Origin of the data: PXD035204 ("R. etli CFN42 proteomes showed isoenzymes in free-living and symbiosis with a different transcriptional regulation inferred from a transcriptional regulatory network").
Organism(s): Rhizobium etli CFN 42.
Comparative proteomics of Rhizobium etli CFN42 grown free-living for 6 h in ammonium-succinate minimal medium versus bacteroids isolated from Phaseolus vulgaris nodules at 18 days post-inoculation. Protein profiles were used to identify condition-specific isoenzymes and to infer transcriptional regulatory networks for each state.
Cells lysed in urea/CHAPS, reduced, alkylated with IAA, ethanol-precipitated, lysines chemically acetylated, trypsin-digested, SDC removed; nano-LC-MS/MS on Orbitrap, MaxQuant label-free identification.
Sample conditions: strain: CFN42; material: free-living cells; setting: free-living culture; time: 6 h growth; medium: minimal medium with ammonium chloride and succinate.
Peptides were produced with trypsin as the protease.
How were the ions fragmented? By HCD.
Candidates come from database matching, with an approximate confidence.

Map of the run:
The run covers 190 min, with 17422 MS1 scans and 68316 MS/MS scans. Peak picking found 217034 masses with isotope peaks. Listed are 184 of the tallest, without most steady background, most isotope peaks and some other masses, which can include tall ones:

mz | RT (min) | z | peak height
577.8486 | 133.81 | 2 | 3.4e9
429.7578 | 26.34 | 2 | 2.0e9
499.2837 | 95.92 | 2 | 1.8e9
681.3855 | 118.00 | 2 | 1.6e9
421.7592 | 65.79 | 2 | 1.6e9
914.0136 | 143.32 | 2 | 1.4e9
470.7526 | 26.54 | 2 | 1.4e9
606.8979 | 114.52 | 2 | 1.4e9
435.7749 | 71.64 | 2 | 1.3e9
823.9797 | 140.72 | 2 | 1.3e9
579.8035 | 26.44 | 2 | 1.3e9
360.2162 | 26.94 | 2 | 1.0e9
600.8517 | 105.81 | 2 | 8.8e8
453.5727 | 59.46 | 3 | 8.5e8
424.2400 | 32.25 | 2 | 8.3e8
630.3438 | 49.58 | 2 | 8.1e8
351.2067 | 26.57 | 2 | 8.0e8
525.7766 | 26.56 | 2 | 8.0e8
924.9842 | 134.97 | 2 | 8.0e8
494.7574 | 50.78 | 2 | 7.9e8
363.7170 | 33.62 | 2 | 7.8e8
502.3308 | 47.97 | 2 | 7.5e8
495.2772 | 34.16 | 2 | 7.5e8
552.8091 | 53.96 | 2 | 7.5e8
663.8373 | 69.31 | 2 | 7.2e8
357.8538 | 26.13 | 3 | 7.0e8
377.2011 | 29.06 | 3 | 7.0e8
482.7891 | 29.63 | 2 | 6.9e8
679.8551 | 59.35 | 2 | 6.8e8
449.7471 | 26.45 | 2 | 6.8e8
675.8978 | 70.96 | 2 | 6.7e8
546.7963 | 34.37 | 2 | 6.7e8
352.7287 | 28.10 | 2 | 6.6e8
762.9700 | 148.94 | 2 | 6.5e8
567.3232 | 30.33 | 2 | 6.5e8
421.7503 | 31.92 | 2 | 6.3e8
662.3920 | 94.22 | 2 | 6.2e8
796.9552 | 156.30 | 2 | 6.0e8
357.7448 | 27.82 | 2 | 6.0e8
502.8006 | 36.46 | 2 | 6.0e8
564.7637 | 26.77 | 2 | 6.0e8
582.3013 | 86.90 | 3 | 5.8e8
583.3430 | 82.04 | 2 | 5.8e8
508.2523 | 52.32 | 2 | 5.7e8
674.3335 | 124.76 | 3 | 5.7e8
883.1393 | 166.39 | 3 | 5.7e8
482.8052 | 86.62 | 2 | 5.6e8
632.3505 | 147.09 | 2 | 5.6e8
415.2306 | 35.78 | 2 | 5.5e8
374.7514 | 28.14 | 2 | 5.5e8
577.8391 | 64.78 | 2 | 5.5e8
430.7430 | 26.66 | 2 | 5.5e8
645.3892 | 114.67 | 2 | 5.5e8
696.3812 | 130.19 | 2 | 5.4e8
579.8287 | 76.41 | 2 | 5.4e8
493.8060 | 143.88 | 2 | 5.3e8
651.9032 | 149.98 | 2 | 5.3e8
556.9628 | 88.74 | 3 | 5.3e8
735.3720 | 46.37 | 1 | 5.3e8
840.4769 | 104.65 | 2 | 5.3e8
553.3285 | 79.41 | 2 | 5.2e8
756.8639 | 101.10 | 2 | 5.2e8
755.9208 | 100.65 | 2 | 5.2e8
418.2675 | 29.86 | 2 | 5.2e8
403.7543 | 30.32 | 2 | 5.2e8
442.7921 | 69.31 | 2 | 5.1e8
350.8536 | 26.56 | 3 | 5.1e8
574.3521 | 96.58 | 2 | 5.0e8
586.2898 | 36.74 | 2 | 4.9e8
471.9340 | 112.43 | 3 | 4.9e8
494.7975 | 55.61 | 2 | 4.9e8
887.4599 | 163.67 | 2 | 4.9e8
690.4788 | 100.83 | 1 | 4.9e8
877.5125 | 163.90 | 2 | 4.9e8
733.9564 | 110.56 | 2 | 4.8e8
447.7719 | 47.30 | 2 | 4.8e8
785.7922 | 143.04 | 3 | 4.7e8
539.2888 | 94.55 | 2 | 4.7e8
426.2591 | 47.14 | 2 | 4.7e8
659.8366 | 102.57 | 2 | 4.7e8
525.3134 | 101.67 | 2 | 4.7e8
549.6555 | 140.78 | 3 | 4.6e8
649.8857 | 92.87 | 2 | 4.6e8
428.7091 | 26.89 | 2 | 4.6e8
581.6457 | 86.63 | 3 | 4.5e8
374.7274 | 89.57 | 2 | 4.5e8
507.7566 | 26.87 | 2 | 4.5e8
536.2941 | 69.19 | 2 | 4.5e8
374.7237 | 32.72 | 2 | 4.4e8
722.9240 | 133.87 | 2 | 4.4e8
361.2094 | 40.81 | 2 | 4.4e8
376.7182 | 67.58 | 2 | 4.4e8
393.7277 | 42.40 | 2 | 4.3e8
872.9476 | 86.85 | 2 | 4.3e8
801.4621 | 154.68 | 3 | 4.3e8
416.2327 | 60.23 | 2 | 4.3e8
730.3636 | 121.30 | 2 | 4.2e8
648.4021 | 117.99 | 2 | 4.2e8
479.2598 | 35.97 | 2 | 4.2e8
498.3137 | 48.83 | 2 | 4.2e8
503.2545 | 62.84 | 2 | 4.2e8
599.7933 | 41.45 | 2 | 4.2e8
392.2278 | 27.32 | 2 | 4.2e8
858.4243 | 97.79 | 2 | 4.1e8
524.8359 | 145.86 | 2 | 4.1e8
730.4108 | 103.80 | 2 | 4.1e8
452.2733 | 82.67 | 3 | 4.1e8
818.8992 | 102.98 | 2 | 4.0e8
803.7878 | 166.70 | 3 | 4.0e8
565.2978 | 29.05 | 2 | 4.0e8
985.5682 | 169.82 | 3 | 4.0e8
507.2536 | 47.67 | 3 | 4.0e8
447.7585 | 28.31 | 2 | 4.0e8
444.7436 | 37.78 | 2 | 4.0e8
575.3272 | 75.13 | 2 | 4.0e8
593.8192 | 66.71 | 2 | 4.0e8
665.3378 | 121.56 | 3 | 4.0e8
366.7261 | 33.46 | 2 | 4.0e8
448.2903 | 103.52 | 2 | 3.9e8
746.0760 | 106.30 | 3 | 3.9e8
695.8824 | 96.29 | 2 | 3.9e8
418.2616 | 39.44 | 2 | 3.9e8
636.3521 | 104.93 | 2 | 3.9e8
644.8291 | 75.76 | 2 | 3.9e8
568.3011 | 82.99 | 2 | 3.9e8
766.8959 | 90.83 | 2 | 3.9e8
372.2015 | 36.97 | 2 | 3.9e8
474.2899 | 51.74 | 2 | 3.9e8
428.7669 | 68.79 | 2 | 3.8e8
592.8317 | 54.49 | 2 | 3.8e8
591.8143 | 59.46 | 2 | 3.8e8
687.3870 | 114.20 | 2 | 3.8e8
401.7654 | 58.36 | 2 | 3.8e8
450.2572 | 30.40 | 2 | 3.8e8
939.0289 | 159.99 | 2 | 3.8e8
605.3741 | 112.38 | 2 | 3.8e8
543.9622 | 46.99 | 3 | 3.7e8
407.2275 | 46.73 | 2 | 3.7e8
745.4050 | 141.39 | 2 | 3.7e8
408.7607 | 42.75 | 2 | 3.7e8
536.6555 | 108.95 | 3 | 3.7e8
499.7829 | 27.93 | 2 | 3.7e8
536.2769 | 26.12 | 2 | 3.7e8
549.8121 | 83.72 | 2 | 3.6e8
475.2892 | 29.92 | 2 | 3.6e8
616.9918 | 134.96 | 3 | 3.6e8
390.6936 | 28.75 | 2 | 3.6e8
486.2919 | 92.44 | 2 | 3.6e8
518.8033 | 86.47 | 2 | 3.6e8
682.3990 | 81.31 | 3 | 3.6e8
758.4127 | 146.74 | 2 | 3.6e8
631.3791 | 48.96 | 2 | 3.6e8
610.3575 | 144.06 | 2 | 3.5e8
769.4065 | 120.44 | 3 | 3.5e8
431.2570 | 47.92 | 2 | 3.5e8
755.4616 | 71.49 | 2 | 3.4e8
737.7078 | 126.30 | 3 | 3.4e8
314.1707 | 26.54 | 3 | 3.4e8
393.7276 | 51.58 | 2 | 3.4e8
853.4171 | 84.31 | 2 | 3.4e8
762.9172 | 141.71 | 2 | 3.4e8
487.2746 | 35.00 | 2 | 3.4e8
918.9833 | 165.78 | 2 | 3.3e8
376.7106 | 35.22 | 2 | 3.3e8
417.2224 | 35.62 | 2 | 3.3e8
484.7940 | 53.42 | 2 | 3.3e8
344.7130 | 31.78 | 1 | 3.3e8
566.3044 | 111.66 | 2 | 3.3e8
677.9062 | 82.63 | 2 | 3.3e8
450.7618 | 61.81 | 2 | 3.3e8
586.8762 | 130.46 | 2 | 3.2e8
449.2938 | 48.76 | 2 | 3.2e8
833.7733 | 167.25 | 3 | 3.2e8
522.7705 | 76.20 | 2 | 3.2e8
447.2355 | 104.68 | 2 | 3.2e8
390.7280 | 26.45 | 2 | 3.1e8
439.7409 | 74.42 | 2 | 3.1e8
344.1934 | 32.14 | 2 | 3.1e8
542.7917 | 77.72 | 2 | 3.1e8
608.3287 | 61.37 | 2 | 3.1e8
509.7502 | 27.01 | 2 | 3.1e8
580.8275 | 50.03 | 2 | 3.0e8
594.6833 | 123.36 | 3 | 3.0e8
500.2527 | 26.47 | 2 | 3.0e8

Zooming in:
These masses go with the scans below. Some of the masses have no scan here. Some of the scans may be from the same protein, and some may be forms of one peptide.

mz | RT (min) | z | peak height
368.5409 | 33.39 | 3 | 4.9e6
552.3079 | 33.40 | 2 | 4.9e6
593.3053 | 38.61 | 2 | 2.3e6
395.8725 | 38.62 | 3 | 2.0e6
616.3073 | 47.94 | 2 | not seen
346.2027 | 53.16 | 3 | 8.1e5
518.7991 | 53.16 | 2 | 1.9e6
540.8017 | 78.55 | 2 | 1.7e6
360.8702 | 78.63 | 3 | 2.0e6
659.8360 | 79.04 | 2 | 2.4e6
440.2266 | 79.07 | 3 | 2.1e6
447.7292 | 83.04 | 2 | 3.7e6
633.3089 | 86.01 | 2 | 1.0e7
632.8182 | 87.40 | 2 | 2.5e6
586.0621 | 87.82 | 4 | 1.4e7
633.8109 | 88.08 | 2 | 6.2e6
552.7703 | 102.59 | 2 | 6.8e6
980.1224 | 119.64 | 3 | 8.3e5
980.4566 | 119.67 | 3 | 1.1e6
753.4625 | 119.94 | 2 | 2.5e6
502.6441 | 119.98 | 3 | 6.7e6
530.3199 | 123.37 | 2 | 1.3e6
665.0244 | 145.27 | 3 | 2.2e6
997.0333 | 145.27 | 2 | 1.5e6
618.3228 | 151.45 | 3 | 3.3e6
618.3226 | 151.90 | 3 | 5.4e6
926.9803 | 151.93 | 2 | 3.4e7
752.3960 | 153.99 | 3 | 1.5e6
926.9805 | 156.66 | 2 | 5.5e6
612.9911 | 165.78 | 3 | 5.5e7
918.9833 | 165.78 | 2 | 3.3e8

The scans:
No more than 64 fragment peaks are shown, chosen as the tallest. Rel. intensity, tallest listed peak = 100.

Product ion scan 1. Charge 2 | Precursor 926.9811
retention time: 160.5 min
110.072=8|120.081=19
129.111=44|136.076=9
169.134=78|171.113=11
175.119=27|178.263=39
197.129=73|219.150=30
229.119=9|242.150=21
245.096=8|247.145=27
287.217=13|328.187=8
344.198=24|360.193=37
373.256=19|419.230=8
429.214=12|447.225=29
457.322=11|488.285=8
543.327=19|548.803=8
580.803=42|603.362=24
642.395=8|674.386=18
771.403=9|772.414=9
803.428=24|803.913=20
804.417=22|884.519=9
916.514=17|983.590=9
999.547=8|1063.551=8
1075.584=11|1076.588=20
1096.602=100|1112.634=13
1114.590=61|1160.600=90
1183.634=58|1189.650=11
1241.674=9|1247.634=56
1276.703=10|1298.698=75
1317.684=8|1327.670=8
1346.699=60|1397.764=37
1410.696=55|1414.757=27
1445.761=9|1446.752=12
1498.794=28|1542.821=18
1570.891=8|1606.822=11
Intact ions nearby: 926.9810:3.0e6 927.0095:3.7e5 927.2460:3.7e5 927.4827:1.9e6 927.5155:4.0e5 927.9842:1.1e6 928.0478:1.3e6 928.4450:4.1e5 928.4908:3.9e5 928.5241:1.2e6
Ranking:
1. VFPVYSPM(+15.99)IESVDVVR | 99%
Peak annotations:
- y1, 175.12
- y3, 373.26
- y4, 488.29
- y6, 674.39
- y7, 803.43
- y8, 916.51
- y9, 1063.55
- y10, 1160.60
- y10++, 580.80
- y11, 1247.63
- y12, 1410.70
- y14, 1606.82
- y14++, 803.91
- b2, 247.15
- b3, 344.20
- y9-CH4SO, 999.55
- y10-CH4SO, 1096.60
- y10-CH4SO++, 548.80
- y11-CH4SO, 1183.63
- y12-CH4SO, 1346.70
- y13-CH4SO, 1445.76
- y14-CH4SO, 1542.82
- a2, 219.15
- int(PVY), 360.19
- int(PVYS), 447.23
- imm(F), 120.08
- imm(Y), 136.08
- y14++ M+1, 804.42
- y13-CH4SO M+1, 1446.75

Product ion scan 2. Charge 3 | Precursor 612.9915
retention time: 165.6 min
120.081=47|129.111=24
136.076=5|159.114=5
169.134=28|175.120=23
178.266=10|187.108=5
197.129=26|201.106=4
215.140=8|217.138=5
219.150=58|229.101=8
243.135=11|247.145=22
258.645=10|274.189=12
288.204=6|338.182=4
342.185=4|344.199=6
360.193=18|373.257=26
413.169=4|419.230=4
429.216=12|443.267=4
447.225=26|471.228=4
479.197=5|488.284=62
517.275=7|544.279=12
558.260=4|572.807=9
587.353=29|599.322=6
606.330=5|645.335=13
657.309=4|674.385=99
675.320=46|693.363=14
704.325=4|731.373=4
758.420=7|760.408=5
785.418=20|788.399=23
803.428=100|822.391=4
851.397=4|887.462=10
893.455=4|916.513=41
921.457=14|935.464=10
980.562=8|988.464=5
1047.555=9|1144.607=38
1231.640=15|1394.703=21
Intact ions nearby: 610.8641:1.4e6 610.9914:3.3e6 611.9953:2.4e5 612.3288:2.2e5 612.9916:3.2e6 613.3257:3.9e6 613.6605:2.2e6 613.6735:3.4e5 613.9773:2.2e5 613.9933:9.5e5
Relative to scan 1, this peptide measures about 15.99 Da lighter. Recurring here: that scan's b2, b3, y1, y3, y4, y6, y7 and y8. Moved by the same mass, divided by the ion's charge: scan 1's y9 to 1047.56, y10 to 1144.61, y10++ to 572.81, y11 to 1231.64, y12 to 1394.70.
Ranking:
1. VFPVYSPMIESVDVVR | 99%
Peak annotations:
- y1, 175.12
- y2, 274.19
- y3, 373.26
- y4, 488.28
- y5, 587.35
- y6, 674.39
- y7, 803.43
- y8, 916.51
- y9, 1047.56
- y10, 1144.61
- y10++, 572.81
- y11, 1231.64
- y12, 1394.70
- b2, 247.15
- b3, 344.20
- b4, 443.27
- b5, 606.33
- b6, 693.36
- b8, 921.46
- y7-H2O, 785.42
- a2, 219.15
- int(SV-CO), 159.11
- int(PV-CO), 169.13
- int(SV), 187.11
- int(PV), 197.13
- int(PM-CO), 201.11
- int(IE-CO), 215.14
- int(PM), 229.10
- int(IE), 243.14
- int(PMI), 342.19
- int(PVY), 360.19
- int(SPMI), 429.22
- int(PVYS), 447.23
- int(PMIE), 471.23
- int(YSPM), 479.20
- int(PVYSP), 544.28
- int(PMIES), 558.26
- int(PVYSPM), 675.32
- imm(F), 120.08
- imm(Y), 136.08
Probable co-eluting peptide: FADQEIFVEIQENVR (3+), giving y4 517.28, y5 645.34, b6 704.33, y6 758.42, b7 851.40, y7 887.46

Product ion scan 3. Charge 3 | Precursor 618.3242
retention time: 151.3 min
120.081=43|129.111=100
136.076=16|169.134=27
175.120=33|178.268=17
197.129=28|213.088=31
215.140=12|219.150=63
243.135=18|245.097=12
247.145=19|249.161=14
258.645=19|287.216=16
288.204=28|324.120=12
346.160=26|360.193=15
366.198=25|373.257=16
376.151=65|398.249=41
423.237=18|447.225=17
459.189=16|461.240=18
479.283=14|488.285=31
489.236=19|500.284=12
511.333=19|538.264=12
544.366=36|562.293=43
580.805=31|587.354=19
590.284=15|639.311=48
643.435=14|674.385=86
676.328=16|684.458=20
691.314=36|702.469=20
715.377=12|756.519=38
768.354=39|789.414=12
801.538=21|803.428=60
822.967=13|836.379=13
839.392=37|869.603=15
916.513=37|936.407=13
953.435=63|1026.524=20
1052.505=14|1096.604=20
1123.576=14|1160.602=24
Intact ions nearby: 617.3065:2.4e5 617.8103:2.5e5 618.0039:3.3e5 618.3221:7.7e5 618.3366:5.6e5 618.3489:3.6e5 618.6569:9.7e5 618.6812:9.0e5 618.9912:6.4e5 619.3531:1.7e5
The same neutral mass as scan 1, in a different charge state, but 9 min earlier. The peaks in common include scan 1's y1, y3, y4, y6, y7, y8, y10 and y10++.
Ranking:
1. VFPVYSPM(+15.99)IESVDVVR | 99%
Peak annotations:
- y1, 175.12
- y3, 373.26
- y4, 488.29
- y5, 587.35
- y6, 674.39
- y7, 803.43
- y8, 916.51
- y10, 1160.60
- y10++, 580.81
- b2, 247.15
- y10-CH4SO, 1096.60
- a2, 219.15
- int(PVY), 360.19
- int(PVYS), 447.23
- int(PVYSPM(+15.99)), 691.31
- imm(F), 120.08
- imm(Y), 136.08

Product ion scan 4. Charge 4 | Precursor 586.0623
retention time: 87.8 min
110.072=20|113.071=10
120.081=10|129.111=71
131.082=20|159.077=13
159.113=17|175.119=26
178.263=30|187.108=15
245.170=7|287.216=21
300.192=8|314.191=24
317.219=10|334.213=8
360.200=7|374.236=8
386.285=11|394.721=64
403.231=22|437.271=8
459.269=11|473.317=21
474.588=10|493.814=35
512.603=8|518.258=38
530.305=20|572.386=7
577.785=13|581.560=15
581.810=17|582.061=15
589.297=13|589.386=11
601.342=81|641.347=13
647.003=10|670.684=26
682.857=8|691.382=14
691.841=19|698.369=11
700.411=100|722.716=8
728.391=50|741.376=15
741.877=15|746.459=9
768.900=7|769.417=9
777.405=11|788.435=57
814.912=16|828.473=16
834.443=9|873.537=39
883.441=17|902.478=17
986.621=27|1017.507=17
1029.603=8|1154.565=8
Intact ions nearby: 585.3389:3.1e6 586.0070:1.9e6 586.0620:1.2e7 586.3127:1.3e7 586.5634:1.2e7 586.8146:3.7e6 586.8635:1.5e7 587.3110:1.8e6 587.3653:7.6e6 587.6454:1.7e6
Ranking: none found

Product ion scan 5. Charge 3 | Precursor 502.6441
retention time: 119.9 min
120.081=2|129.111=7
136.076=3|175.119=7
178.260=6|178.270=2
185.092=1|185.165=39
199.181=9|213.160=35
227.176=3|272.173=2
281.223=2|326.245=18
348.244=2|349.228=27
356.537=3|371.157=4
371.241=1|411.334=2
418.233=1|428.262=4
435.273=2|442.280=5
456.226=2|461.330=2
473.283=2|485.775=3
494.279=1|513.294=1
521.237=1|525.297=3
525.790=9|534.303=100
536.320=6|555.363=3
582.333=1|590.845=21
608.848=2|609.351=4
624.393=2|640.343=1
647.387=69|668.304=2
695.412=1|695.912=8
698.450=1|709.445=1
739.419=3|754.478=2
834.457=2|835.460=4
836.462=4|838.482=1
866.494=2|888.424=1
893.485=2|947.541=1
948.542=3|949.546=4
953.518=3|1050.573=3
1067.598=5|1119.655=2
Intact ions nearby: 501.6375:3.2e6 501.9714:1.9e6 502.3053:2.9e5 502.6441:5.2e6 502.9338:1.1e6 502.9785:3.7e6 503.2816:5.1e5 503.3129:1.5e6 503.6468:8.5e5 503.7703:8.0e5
Ranking:
1. LVLIPSADLRPGVR | 99%
Peak annotations:
- y1, 175.12
- y4, 428.26
- y6++, 349.23
- y9++, 485.78
- y10, 1067.60
- y10++, 534.30
- y11++, 590.85
- y12++, 647.39
- b2, 213.16
- b3, 326.25
- y8-NH3, 866.49
- y9-NH3, 953.52
- y10-NH3, 1050.57
- y10-H2O++, 525.30
- y10-NH3++, 525.79
- y11-NH3++, 582.33
- a2, 185.17
- int(PS), 185.09
- int(LI-CO), 199.18
- int(LI), 227.18
- int(PSAD), 371.16
- int(PSADLR), 640.34

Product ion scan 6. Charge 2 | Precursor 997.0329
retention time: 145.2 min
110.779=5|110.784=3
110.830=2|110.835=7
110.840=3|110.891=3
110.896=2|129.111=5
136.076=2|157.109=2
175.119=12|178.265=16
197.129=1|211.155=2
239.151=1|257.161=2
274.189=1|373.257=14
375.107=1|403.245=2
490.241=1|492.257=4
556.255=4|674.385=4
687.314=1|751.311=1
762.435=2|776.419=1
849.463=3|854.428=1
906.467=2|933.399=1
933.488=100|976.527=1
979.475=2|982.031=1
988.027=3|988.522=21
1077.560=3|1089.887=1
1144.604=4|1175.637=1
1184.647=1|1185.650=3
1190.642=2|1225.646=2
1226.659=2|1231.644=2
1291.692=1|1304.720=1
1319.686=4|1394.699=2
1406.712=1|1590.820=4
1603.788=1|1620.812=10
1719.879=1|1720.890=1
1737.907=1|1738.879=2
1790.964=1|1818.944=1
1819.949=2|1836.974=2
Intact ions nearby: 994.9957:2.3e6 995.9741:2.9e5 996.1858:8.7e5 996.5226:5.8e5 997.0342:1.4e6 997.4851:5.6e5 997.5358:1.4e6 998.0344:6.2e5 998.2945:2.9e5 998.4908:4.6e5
Relative to scan 2, the neutral mass is about 156.10 Da heavier. Shared peaks include that scan's y1, y2, y3, y6, y10, y11 and y12. Shifted by that mass: scan 2's b2 to 403.25 (b3 here), b5 to 762.44 (b6 here), b6 to 849.46 (b7 here), b8 to 1077.56 (b9 here).
Ranking:
1. RVFPVYSPMIESVDVVR | 99%
Peak annotations:
- y1, 175.12
- y2, 274.19
- y3, 373.26
- y6, 674.39
- y10, 1144.60
- y11, 1231.64
- y12, 1394.70
- y14, 1590.82
- y15, 1737.91
- y16, 1836.97
- b3, 403.25
- b6, 762.44
- b7, 849.46
- b9, 1077.56
- b10, 1190.64
- b11, 1319.69
- b12, 1406.71
- b14, 1620.81
- b15, 1719.88
- b16, 1818.94
- y1-H2O, 157.11
- y2-NH3, 257.16
- y16-NH3, 1819.95
- b2-NH3, 239.15
- b14-NH3, 1603.79
- a11, 1291.69
- a16, 1790.96
- prec-H2O++, 988.03
- prec-NH3++, 988.52
- imm(Y), 136.08
- b15 M+1, 1720.89

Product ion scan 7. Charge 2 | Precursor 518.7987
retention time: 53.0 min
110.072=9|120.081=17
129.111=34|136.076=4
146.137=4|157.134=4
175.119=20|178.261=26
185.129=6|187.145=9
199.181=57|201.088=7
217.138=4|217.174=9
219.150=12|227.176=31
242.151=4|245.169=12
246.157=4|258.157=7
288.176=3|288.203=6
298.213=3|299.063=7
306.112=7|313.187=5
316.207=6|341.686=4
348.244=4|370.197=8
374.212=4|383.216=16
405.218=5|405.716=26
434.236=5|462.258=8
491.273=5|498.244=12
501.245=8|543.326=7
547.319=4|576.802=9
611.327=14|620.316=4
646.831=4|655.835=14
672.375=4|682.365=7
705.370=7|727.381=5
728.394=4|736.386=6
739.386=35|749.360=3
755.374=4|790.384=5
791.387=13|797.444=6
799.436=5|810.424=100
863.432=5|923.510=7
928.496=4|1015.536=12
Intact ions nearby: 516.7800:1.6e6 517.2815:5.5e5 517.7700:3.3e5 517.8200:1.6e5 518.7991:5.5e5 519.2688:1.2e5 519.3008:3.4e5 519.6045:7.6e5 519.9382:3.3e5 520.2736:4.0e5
Ranking:
1. LLAGAIDHAR | 99%
Peak annotations:
- y1, 175.12
- y2, 246.16
- y3, 383.22
- y4, 498.24
- y5, 611.33
- y6, 682.37
- y6++, 341.69
- y7, 739.39
- y7++, 370.20
- y8, 810.42
- y8++, 405.72
- y9, 923.51
- y9++, 462.26
- b2, 227.18
- b3, 298.21
- a2, 199.18
- int(LA-CO), 157.13
- int(LA), 185.13
- int(LAG), 242.15
- int(LAGA), 313.19
- imm(H), 110.07

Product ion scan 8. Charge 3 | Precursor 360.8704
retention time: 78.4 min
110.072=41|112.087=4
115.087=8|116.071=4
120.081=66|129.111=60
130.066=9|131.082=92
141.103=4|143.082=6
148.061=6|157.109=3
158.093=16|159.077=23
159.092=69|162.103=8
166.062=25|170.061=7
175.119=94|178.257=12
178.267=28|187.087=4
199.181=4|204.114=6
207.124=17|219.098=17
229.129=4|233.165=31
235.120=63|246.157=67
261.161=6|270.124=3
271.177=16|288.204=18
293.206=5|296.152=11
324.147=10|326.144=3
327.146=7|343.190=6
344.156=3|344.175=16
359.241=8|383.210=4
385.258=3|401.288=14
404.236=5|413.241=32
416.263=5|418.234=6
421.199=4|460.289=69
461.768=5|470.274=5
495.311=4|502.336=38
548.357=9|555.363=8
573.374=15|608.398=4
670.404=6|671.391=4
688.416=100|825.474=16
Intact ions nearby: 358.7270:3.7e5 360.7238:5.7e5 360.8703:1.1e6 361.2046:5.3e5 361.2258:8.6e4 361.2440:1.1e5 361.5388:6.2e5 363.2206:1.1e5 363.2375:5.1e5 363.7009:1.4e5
Ranking:
1. SAPHWTILR | 99%
Peak annotations:
- y1, 175.12
- y2, 288.20
- y3, 401.29
- y4, 502.34
- y5, 688.42
- y6, 825.47
- y6++, 413.24
- y7++, 461.77
- b2, 159.08
- y1-H2O, 157.11
- y1-NH3, 158.09
- y2-NH3, 271.18
- y5-H2O, 670.40
- y5-NH3, 671.39
- y6-H2O++, 404.24
- a2, 131.08
- int(PH-CO), 207.12
- int(PH), 235.12
- int(HW-CO), 296.15
- int(HW), 324.15
- int(PHW), 421.20
- imm(H), 110.07
- imm(R-NH3), 112.09
- imm(W), 159.09

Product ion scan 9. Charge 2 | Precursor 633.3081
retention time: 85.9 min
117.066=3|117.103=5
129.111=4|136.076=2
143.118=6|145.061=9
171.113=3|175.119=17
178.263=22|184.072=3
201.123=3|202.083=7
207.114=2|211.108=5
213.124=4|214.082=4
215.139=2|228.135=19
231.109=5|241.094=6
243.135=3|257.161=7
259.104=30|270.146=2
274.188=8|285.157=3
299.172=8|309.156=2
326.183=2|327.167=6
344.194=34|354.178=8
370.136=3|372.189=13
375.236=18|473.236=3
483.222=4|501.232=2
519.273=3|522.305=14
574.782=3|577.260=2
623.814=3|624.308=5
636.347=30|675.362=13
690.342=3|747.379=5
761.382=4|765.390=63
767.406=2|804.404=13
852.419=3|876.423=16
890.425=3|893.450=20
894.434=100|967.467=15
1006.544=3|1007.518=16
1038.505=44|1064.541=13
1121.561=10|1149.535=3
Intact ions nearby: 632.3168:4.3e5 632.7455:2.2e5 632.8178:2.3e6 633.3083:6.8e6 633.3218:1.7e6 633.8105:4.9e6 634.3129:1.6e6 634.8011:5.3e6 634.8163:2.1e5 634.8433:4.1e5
Ranking:
1. SGGGLQ(+0.98)ENFTVR | 99%
Peak annotations:
- y1, 175.12
- y2, 274.19
- y3, 375.24
- y4, 522.31
- y5, 636.35
- y6, 765.39
- y7, 894.43
- y8, 1007.52
- y9, 1064.54
- y10, 1121.56
- b2, 145.06
- b3, 202.08
- b4, 259.10
- b5, 372.19
- b6, 501.23
- y2-NH3, 257.16
- y6-H2O, 747.38
- y7-H2O, 876.42
- b3-H2O, 184.07
- b4-H2O, 241.09
- b5-H2O, 354.18
- b6-H2O, 483.22
- a2, 117.07
- a4, 231.11
- a5, 344.19
- a6, 473.24
- prec-H2O++, 624.31
- int(GL-CO), 143.12
- int(GL), 171.11
- int(TV), 201.12
- int(LQ(+0.98)-CO), 215.14
- int(GGL), 228.14
- int(LQ(+0.98)), 243.14
- int(GGGL), 285.16

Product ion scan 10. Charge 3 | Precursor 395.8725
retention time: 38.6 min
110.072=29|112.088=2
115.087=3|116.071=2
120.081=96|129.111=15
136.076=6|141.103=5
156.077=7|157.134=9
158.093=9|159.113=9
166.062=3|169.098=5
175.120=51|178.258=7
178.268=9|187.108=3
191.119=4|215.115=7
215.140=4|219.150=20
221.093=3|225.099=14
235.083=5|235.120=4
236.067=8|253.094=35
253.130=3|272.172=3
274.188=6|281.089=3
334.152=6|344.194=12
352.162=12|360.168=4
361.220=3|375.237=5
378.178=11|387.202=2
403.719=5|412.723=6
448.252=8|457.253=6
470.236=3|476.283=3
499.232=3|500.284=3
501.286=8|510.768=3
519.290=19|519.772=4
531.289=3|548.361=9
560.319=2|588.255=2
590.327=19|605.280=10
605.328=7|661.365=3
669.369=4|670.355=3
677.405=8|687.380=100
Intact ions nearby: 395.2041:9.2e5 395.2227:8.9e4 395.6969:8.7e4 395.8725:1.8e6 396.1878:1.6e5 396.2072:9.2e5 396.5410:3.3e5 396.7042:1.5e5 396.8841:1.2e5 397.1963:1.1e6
Ranking:
1. FVDHPAASSVR | 99%
Peak annotations:
- y1, 175.12
- y2, 274.19
- y3, 361.22
- y4, 448.25
- y5, 519.29
- y6, 590.33
- y7, 687.38
- y7++, 344.19
- y8++, 412.72
- y9++, 470.24
- y10++, 519.77
- b4, 499.23
- y1-NH3, 158.09
- y7-H2O, 669.37
- y7-NH3, 670.36
- y8-H2O++, 403.72
- y10-H2O++, 510.77
- a2, 219.15
- int(PA-CO), 141.10
- int(SV-CO), 159.11
- int(PA), 169.10
- int(SV), 187.11
- int(DH-CO), 225.10
- int(HP), 235.12
- int(DH), 253.09
- int(VDH), 352.16
- imm(H), 110.07
- imm(R-NH3), 112.09
- imm(F), 120.08

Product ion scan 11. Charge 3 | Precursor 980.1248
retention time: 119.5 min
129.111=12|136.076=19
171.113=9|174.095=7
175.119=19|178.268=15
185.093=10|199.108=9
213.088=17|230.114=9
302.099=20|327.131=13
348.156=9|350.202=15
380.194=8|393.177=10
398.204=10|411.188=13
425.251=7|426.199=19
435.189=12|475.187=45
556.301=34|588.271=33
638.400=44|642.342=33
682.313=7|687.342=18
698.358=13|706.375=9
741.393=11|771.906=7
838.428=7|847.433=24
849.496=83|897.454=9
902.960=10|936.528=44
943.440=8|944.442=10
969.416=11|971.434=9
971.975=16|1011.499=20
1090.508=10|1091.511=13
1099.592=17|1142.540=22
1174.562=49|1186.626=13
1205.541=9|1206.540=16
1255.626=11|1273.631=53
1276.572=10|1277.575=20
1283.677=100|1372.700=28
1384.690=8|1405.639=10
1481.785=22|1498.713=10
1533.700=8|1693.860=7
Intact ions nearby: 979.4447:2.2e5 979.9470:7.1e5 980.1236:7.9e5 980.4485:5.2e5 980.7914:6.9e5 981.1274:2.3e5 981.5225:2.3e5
Ranking:
1. GDYNNSTTYTQPDPTPSYSPNPGPVIR | 90%
Peak annotations:
- y1, 175.12
- y6, 638.40
- y8, 849.50
- y8++, 425.25
- y9, 936.53
- y10, 1099.59
- y11, 1186.63
- y12, 1283.68
- y12++, 642.34
- y14, 1481.79
- y14++, 741.39
- y16, 1693.86
- y16++, 847.43
- y16-H2O++, 838.43
- int(PSY), 348.16
- int(YTQ), 393.18
- int(PDPT), 411.19
- int(PSYS), 435.19
- imm(Y), 136.08

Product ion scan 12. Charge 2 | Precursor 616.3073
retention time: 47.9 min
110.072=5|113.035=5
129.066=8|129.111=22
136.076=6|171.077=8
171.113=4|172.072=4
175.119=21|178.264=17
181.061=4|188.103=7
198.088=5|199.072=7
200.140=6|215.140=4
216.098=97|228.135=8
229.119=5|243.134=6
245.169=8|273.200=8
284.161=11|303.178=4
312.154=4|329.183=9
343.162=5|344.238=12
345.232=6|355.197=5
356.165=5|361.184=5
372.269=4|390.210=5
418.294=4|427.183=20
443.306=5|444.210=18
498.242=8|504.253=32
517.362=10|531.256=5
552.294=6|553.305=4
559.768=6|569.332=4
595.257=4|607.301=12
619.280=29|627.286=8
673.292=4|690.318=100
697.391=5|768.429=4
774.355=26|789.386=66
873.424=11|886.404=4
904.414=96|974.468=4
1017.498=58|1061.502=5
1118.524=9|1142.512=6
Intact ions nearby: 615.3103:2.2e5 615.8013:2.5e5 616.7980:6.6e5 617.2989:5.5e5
Ranking:
1. IGSTVFEHGER | 90%
Peak annotations:
- y1, 175.12
- y3, 361.18
- y4, 498.24
- y5, 627.29
- y6, 774.36
- y7, 873.42
- y8, 974.47
- y9, 1061.50
- y9++, 531.26
- y10, 1118.52
- y10++, 559.77
- b2, 171.11
- prec-H2O++, 607.30
- imm(H), 110.07

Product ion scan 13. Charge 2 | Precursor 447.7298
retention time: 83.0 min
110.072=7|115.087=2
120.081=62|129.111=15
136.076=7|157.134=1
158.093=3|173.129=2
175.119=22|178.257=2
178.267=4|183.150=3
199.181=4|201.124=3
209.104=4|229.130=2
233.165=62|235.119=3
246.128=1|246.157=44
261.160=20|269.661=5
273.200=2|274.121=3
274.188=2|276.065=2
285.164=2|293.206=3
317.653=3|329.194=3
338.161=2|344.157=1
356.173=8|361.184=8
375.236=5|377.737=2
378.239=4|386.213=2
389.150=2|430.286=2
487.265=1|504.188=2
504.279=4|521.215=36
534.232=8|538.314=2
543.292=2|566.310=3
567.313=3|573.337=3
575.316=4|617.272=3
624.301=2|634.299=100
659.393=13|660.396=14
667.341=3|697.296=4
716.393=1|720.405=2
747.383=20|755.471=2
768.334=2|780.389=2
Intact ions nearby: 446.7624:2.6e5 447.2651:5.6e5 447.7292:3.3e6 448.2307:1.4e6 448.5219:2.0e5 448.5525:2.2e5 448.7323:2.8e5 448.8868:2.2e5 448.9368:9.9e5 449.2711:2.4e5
Ranking:
1. FLLC(+57.02)DAR | 99%
Peak annotations:
- y1, 175.12
- y2, 246.16
- y3, 361.18
- y4, 521.22
- y5, 634.30
- y5++, 317.65
- y6, 747.38
- b2, 261.16
- y1-NH3, 158.09
- y2-NH3, 229.13
- y3-NH3, 344.16
- y4-NH3, 504.19
- y5-NH3, 617.27
- a2, 233.17
- int(LC(+57.02)-CO), 246.13
- int(LC(+57.02)), 274.12
- int(C(+57.02)D), 276.07
- int(LC(+57.02)D), 389.15
- imm(F), 120.08

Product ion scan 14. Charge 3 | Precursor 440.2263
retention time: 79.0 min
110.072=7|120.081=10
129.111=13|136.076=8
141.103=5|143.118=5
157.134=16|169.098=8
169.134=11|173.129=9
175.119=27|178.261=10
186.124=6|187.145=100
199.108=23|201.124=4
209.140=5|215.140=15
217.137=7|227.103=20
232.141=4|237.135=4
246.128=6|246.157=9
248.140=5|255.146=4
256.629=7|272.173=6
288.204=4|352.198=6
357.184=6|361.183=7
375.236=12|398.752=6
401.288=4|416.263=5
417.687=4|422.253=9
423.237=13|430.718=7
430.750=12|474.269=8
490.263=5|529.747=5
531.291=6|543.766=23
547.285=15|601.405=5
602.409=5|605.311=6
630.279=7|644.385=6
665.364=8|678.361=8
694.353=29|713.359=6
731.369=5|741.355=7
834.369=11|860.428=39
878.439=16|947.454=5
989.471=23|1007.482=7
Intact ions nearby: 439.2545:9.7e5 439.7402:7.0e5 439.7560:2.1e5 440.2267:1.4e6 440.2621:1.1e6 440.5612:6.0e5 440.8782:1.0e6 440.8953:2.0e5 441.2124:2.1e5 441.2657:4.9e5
Ranking:
1. TLPEFSPGDTVR | 99%
Peak annotations:
- y1, 175.12
- y3, 375.24
- y4, 490.26
- y5, 547.29
- y7, 731.37
- y8, 878.44
- y9, 1007.48
- b2, 215.14
- y7-H2O, 713.36
- y7-H2O++, 357.18
- y8-H2O, 860.43
- y8-H2O++, 430.72
- y9-H2O, 989.47
- y10-H2O++, 543.77
- a2, 187.15
- int(TV-CO), 173.13
- int(PE-CO), 199.11
- int(TV), 201.12
- int(PE), 227.10
- imm(F), 120.08

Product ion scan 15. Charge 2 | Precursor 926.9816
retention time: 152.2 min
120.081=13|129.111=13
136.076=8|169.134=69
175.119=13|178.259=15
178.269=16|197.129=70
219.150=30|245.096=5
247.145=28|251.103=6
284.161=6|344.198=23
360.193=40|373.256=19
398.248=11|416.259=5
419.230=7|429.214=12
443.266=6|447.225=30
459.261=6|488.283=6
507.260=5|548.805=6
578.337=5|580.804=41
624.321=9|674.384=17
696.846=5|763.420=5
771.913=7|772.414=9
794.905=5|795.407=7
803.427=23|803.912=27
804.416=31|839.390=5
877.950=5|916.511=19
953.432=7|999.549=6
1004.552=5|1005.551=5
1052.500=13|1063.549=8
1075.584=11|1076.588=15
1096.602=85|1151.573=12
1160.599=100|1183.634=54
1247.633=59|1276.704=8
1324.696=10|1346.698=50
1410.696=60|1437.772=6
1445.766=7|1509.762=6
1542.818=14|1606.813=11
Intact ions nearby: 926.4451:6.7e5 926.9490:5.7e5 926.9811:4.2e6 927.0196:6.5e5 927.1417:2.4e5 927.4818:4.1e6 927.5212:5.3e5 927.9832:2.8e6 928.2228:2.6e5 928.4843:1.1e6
Same precursor as scan 1, but 8 min earlier. Shared peaks include scan 1's y8, y9, y10, y10++, y11, y12, y14 and y14++.
Ranking:
1. VFPVYSPM(+15.99)IESVDVVR | 99%
Peak annotations:
- y1, 175.12
- y3, 373.26
- y4, 488.28
- y6, 674.38
- y7, 803.43
- y8, 916.51
- y9, 1063.55
- y10, 1160.60
- y10++, 580.80
- y11, 1247.63
- y11++, 624.32
- y12, 1410.70
- y13, 1509.76
- y14, 1606.81
- y14++, 803.91
- b2, 247.15
- b3, 344.20
- b4, 443.27
- y9-CH4SO, 999.55
- y10-CH4SO, 1096.60
- y10-CH4SO++, 548.81
- y11-CH4SO, 1183.63
- y12-CH4SO, 1346.70
- y12-H2O++, 696.85
- y13-CH4SO, 1445.77
- y14-CH4SO, 1542.82
- y14-CH4SO++, 771.91
- y14-H2O++, 794.91
- a2, 219.15
- int(PV-CO), 169.13
- int(PV), 197.13
- int(PM(+15.99)), 245.10
- int(YS), 251.10
- int(PVY), 360.19
- int(PVYS), 447.23
- int(FPVY), 507.26
- imm(F), 120.08
- imm(Y), 136.08
- y14-CH4SO++ M+1, 772.41
- y14-H2O++ M+1, 795.41
- y14++ M+1, 804.42

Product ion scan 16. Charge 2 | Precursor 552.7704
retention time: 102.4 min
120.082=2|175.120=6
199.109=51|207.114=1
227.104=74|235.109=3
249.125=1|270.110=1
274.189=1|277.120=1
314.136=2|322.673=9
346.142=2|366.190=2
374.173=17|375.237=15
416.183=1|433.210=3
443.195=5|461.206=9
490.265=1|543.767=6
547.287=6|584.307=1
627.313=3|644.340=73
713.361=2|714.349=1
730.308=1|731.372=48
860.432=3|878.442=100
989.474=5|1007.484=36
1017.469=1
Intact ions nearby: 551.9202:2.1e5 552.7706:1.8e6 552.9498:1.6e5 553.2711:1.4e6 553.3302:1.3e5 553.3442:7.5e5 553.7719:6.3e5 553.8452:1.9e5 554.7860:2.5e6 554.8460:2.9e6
Relative to scan 14, this peptide measures about 214.13 Da lighter. The peaks in common include scan 14's y1, y3, y4, y5, y7, y8 and y9.
Ranking:
1. PEFSPGDTVR | 99%
Peak annotations:
- y1, 175.12
- y2, 274.19
- y3, 375.24
- y4, 490.27
- y5, 547.29
- y6, 644.34
- y6++, 322.67
- y7, 731.37
- y7++, 366.19
- y8, 878.44
- y9, 1007.48
- b2, 227.10
- b3, 374.17
- b4, 461.21
- b7, 730.31
- y6-NH3, 627.31
- y7-H2O, 713.36
- y7-NH3, 714.35
- y8-H2O, 860.43
- y9-H2O, 989.47
- b4-H2O, 443.20
- a2, 199.11
- a4, 433.21
- prec-H2O++, 543.77
- int(FS-CO), 207.11
- int(FS), 235.11
- int(EF-CO), 249.13
- int(PGD), 270.11
- int(EF), 277.12
- imm(F), 120.08

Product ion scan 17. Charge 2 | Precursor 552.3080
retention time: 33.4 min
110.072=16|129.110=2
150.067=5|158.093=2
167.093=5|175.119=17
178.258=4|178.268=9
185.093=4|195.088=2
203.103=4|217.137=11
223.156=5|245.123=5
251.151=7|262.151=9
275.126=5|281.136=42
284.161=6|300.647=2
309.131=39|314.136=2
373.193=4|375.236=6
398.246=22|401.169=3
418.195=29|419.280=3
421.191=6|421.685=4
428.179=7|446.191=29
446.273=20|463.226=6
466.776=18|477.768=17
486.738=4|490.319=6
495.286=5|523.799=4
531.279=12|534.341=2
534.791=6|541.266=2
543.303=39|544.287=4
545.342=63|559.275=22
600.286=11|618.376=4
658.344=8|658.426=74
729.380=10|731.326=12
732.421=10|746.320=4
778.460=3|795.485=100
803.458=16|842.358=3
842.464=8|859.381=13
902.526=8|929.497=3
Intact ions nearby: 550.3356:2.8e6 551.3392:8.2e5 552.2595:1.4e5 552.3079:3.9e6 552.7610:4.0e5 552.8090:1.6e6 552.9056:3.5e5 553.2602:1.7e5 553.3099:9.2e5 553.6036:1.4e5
Ranking:
1. GGGHHIVAISR | 99%
Peak annotations:
- y1, 175.12
- y2, 262.15
- y3, 375.24
- y4, 446.27
- y5, 545.34
- y6, 658.43
- y7, 795.49
- y7++, 398.25
- y8++, 466.78
- y9++, 495.29
- y10++, 523.80
- b4, 309.13
- b5, 446.19
- b6, 559.28
- b7, 658.34
- b8, 729.38
- b9, 842.46
- b10, 929.50
- y1-NH3, 158.09
- y2-NH3, 245.12
- y7-NH3, 778.46
- b5-H2O, 428.18
- b6-H2O, 541.27
- a4, 281.14
- a5, 418.20
- a6, 531.28
- prec-H2O++, 543.30
- int(GH-CO), 167.09
- int(GH), 195.09
- int(HI-CO), 223.16
- int(HI), 251.15
- int(HH), 275.13
- imm(H), 110.07
Probable co-eluting peptide: MLQMHSNSR (2+), giving b3 373.19, y4 463.23, y5 600.29, y6 731.33, y7 859.38

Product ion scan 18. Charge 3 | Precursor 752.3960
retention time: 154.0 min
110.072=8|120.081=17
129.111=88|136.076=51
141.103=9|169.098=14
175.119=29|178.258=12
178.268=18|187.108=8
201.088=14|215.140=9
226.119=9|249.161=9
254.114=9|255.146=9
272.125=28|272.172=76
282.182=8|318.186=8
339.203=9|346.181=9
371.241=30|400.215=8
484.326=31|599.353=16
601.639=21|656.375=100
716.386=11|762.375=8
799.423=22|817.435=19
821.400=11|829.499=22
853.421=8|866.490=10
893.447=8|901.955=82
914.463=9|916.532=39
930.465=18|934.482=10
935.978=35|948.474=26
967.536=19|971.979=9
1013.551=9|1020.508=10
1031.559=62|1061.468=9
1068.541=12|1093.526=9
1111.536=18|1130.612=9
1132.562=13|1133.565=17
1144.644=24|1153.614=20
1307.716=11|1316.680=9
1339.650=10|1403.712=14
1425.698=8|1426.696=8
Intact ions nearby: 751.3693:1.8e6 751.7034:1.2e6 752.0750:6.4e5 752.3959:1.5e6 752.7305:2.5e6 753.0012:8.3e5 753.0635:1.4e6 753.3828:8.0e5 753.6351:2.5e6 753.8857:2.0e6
Ranking:
1. EAAIPALGESYWTAEQHLIR | 90%
Peak annotations:
- y1, 175.12
- y7, 866.49
- y8, 967.54
- y9, 1153.61
- y10, 1316.68
- y11, 1403.71
- y16++, 935.98
- b2, 201.09
- b3, 272.13
- b3-H2O, 254.11
- imm(H), 110.07
- imm(Y), 136.08

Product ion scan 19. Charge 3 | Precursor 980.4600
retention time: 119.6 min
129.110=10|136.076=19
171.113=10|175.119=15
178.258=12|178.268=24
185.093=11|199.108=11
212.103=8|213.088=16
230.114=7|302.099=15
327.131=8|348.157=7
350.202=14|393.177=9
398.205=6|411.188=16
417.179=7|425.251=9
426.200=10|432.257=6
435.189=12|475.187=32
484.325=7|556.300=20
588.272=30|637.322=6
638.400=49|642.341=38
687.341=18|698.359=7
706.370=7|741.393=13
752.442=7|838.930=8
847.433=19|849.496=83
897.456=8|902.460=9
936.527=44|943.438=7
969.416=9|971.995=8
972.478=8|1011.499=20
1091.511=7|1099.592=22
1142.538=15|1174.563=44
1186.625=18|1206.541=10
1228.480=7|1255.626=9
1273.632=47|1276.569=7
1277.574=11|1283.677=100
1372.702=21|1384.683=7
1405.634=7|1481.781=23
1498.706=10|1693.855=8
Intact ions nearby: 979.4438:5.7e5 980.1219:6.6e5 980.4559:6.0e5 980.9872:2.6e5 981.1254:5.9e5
Ranking:
1. GDYNNSTTYTQPDPTPSYSPNPGPVIR isolated at M+1 | 85%
2. none of these | 15%
Peak annotations:
- y1, 175.12
- y4, 484.33
- y6, 638.40
- y7, 752.44
- y8, 849.50
- y8++, 425.25
- y9, 936.53
- y10, 1099.59
- y11, 1186.63
- y12, 1283.68
- y12++, 642.34
- y14, 1481.78
- y14++, 741.39
- y16, 1693.86
- y16++, 847.43
- y17-H2O++, 902.46
- b11-NH3, 1228.48
- int(PT-CO), 171.11
- int(PS), 185.09
- int(PT), 199.11
- int(PN), 212.10
- int(PD), 213.09
- int(TQ), 230.11
- int(PSY), 348.16
- int(YTQ), 393.18
- int(PDPT), 411.19
- int(PSYS), 435.19
- imm(Y), 136.08

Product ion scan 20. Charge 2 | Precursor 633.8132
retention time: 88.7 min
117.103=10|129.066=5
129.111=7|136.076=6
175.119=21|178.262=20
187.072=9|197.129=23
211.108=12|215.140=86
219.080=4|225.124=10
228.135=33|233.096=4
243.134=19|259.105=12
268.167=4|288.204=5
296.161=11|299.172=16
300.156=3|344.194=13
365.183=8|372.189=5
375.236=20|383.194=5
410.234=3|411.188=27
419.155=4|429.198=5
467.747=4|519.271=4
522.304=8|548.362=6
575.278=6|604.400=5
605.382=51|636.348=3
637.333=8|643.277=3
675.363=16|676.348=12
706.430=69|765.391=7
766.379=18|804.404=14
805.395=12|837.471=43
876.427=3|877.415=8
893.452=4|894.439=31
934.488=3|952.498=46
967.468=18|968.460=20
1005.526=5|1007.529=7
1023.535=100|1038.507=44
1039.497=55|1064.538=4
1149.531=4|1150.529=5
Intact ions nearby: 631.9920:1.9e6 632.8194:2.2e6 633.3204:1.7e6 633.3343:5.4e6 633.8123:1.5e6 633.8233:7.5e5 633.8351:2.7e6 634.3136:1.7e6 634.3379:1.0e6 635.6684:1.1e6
Ranking:
1. VQAYEGVC(+57.02)IAR isolated at M+1 | 35%
2. none of these | 65%
Peak annotations:
- y1, 175.12
- y4, 519.27
- y6, 675.36
- y7, 804.40
- y8, 967.47
- y9, 1038.51
- b2, 228.14
- b3, 299.17
- y10-NH3, 1149.53
- y10-NH3++, 575.28
- b2-NH3, 211.11
- imm(Y), 136.08
- y10-NH3 M+1, 1150.53

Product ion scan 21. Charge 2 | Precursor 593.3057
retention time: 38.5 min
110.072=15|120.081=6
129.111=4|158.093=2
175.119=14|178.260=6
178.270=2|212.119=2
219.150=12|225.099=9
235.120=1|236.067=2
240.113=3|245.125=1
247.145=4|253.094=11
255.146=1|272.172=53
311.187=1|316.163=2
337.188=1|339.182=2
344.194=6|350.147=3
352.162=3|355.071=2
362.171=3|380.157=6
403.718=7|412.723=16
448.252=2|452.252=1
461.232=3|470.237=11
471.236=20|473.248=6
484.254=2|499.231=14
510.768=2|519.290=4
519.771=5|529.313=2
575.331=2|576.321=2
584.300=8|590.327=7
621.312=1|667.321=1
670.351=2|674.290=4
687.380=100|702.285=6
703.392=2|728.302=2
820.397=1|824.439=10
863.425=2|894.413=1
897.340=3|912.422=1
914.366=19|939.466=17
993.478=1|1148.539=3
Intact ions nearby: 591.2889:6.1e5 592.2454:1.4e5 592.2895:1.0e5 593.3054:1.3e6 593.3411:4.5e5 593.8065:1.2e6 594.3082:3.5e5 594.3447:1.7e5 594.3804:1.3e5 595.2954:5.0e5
The same neutral mass as scan 10, in a different charge state and at about the same time. The peaks in common include that scan's y4, y5, y6, y7, y7++, y8++, y9++ and y10++.
Ranking:
1. FVDHPAASSVR | 99%
Peak annotations:
- y1, 175.12
- y4, 448.25
- y5, 519.29
- y6, 590.33
- y7, 687.38
- y7++, 344.19
- y8, 824.44
- y8++, 412.72
- y9, 939.47
- y9++, 470.24
- y10++, 519.77
- b2, 247.15
- b3, 362.17
- b4, 499.23
- b6, 667.32
- b9, 912.42
- y1-NH3, 158.09
- y7-NH3, 670.35
- y8-H2O++, 403.72
- y9-H2O++, 461.23
- y10-H2O++, 510.77
- b9-H2O, 894.41
- b10-H2O, 993.48
- a2, 219.15
- a4, 471.24
- prec-H2O++, 584.30
- int(DH-CO), 225.10
- int(HP), 235.12
- int(DH), 253.09
- int(DHP), 350.15
- int(VDH), 352.16
- imm(H), 110.07
- imm(F), 120.08

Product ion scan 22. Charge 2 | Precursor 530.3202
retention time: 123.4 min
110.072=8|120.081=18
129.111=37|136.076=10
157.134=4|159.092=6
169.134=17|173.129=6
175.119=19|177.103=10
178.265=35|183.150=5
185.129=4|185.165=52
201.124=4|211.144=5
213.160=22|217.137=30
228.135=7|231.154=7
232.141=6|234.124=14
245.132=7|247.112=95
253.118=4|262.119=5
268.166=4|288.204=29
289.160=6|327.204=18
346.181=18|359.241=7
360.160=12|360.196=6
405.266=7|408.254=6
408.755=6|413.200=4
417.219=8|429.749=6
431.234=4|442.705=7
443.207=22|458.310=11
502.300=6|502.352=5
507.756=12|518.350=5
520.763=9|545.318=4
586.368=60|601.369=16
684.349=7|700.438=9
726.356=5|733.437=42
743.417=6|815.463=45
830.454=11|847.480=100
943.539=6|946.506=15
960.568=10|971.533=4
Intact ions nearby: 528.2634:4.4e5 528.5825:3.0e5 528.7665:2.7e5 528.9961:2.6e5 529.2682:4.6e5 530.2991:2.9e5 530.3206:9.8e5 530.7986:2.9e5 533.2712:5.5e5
Ranking:
1. VLNFGAVAIR | 99%
Peak annotations:
- y1, 175.12
- y2, 288.20
- y3, 359.24
- y4, 458.31
- y6, 586.37
- y7, 733.44
- y8, 847.48
- y9, 960.57
- b2, 213.16
- b3, 327.20
- y8-NH3, 830.45
- y9-NH3, 943.54
- a2, 185.17
- int(AI-CO), 157.13
- int(AI), 185.13
- int(LN), 228.14
- int(NF-CO), 234.12
- int(NF), 262.12
- imm(F), 120.08

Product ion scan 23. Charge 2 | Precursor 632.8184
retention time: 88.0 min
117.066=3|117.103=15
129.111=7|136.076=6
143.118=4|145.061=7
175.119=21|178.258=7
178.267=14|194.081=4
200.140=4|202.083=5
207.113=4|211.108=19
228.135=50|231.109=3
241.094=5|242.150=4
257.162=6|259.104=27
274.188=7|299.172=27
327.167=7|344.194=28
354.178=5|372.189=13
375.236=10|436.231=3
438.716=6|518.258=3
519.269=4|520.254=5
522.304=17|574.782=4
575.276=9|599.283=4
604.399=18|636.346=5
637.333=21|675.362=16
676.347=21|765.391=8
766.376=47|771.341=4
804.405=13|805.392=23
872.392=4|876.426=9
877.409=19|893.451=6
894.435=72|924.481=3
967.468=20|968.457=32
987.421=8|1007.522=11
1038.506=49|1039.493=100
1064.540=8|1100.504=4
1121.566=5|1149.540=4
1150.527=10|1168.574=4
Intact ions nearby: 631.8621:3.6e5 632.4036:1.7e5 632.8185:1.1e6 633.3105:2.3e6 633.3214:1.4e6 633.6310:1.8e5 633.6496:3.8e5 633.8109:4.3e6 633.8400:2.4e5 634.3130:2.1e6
Compared with scan 9, the neutral mass is about 0.98 Da lighter. The peaks in common include scan 9's b4, b5, y1, y2, y3, y4, y5 and y6. Moved by the same mass: that scan's y7 to 893.45.
Ranking:
1. SGGGLQENFTVR | 99%
Peak annotations:
- y1, 175.12
- y2, 274.19
- y3, 375.24
- y4, 522.30
- y5, 636.35
- y6, 765.39
- y7, 893.45
- b2, 145.06
- b3, 202.08
- b4, 259.10
- b5, 372.19
- y2-NH3, 257.16
- y7-NH3, 876.43
- y7-NH3++, 438.72
- b4-H2O, 241.09
- b5-H2O, 354.18
- b9-H2O, 872.39
- a2, 117.07
- a4, 231.11
- a5, 344.19

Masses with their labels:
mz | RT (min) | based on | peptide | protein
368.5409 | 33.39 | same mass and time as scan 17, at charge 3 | GGGHHIVAISR | Nucleoside-diphosphate-sugar epimerase protein (Q2KBE8)
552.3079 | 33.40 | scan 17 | GGGHHIVAISR | Nucleoside-diphosphate-sugar epimerase protein (Q2KBE8)
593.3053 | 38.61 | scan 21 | FVDHPAASSVR | Hypothetical conserved protein (Q2K4J4)
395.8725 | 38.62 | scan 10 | FVDHPAASSVR | Hypothetical conserved protein (Q2K4J4)
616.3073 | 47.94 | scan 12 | IGSTVFEHGER | Hypothetical conserved protein (Q2K4J4)
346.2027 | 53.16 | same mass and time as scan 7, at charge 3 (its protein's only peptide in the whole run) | LLAGAIDHAR | Acetyltransferase protein (Q2K9Q7) (rests on one peptide)
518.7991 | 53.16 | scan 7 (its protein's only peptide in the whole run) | LLAGAIDHAR | Acetyltransferase protein (Q2K9Q7) (rests on one peptide)
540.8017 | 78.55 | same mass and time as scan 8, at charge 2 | SAPHWTILR | Nucleoside-diphosphate-sugar epimerase protein (Q2KBE8)
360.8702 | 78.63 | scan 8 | SAPHWTILR | Nucleoside-diphosphate-sugar epimerase protein (Q2KBE8)
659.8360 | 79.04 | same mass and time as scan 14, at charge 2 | TLPEFSPGDTVR | rplS
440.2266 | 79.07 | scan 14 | TLPEFSPGDTVR | rplS
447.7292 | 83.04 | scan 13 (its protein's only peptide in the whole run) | FLLC(+57.02)DAR | nodN (rests on one peptide)
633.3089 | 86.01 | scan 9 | SGGGLQ(+0.98)ENFTVR | rplS
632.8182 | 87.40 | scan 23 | SGGGLQENFTVR | rplS
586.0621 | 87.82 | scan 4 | not assigned | -
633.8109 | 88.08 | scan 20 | VQAYEGVC(+57.02)IAR isolated at M+1 (only a guess) | rplS, if the peptide is right
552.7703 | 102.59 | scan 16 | PEFSPGDTVR | rplS
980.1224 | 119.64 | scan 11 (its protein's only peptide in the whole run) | GDYNNSTTYTQPDPTPSYSPNPGPVIR | Peptidoglycan binding-like domain-containing protein (Q2K297) (rests on one peptide)
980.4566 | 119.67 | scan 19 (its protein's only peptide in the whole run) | GDYNNSTTYTQPDPTPSYSPNPGPVIR isolated at M+1 | Peptidoglycan binding-like domain-containing protein (Q2K297) (rests on one peptide)
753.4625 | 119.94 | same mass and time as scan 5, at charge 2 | LVLIPSADLRPGVR | Nucleoside-diphosphate-sugar epimerase protein (Q2KBE8)
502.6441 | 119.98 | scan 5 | LVLIPSADLRPGVR | Nucleoside-diphosphate-sugar epimerase protein (Q2KBE8)
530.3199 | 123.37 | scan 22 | VLNFGAVAIR | Hypothetical conserved protein (Q2K4J4)
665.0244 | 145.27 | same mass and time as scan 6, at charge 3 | RVFPVYSPMIESVDVVR | rplS
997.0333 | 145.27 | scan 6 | RVFPVYSPMIESVDVVR | rplS
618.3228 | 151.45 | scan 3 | VFPVYSPM(+15.99)IESVDVVR | rplS
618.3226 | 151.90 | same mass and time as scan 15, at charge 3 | VFPVYSPM(+15.99)IESVDVVR | rplS
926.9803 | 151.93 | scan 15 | VFPVYSPM(+15.99)IESVDVVR | rplS
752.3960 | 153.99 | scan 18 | EAAIPALGESYWTAEQHLIR | Nucleoside-diphosphate-sugar epimerase protein (Q2KBE8)
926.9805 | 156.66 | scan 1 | VFPVYSPM(+15.99)IESVDVVR | rplS
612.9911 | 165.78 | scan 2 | VFPVYSPMIESVDVVR | rplS
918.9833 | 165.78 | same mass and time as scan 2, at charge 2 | VFPVYSPMIESVDVVR | rplS

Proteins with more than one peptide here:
- Scans 1, 2, 3, 6, 9, 14, 15, 16 and 23: 5 peptides of Large ribosomal subunit protein bL19 (rplS, Q2K379). These scans cover residues 20-31, 55-66 and 76-92 of its 178 residues. Scan 20 may belong here too.
- Scans 5, 8, 17 and 18: 4 peptides of Nucleoside-diphosphate-sugar epimerase protein (RHE_CH01029, Q2KBE8). These scans cover residues 24-34, 66-79 and 108-136 of its 282 residues.
- Scans 10, 12, 21 and 22: 3 peptides of Hypothetical conserved protein (RHE_CH03486, Q2K4J4). These scans cover residues 206-215, 325-335 and 805-815 of its 867 residues.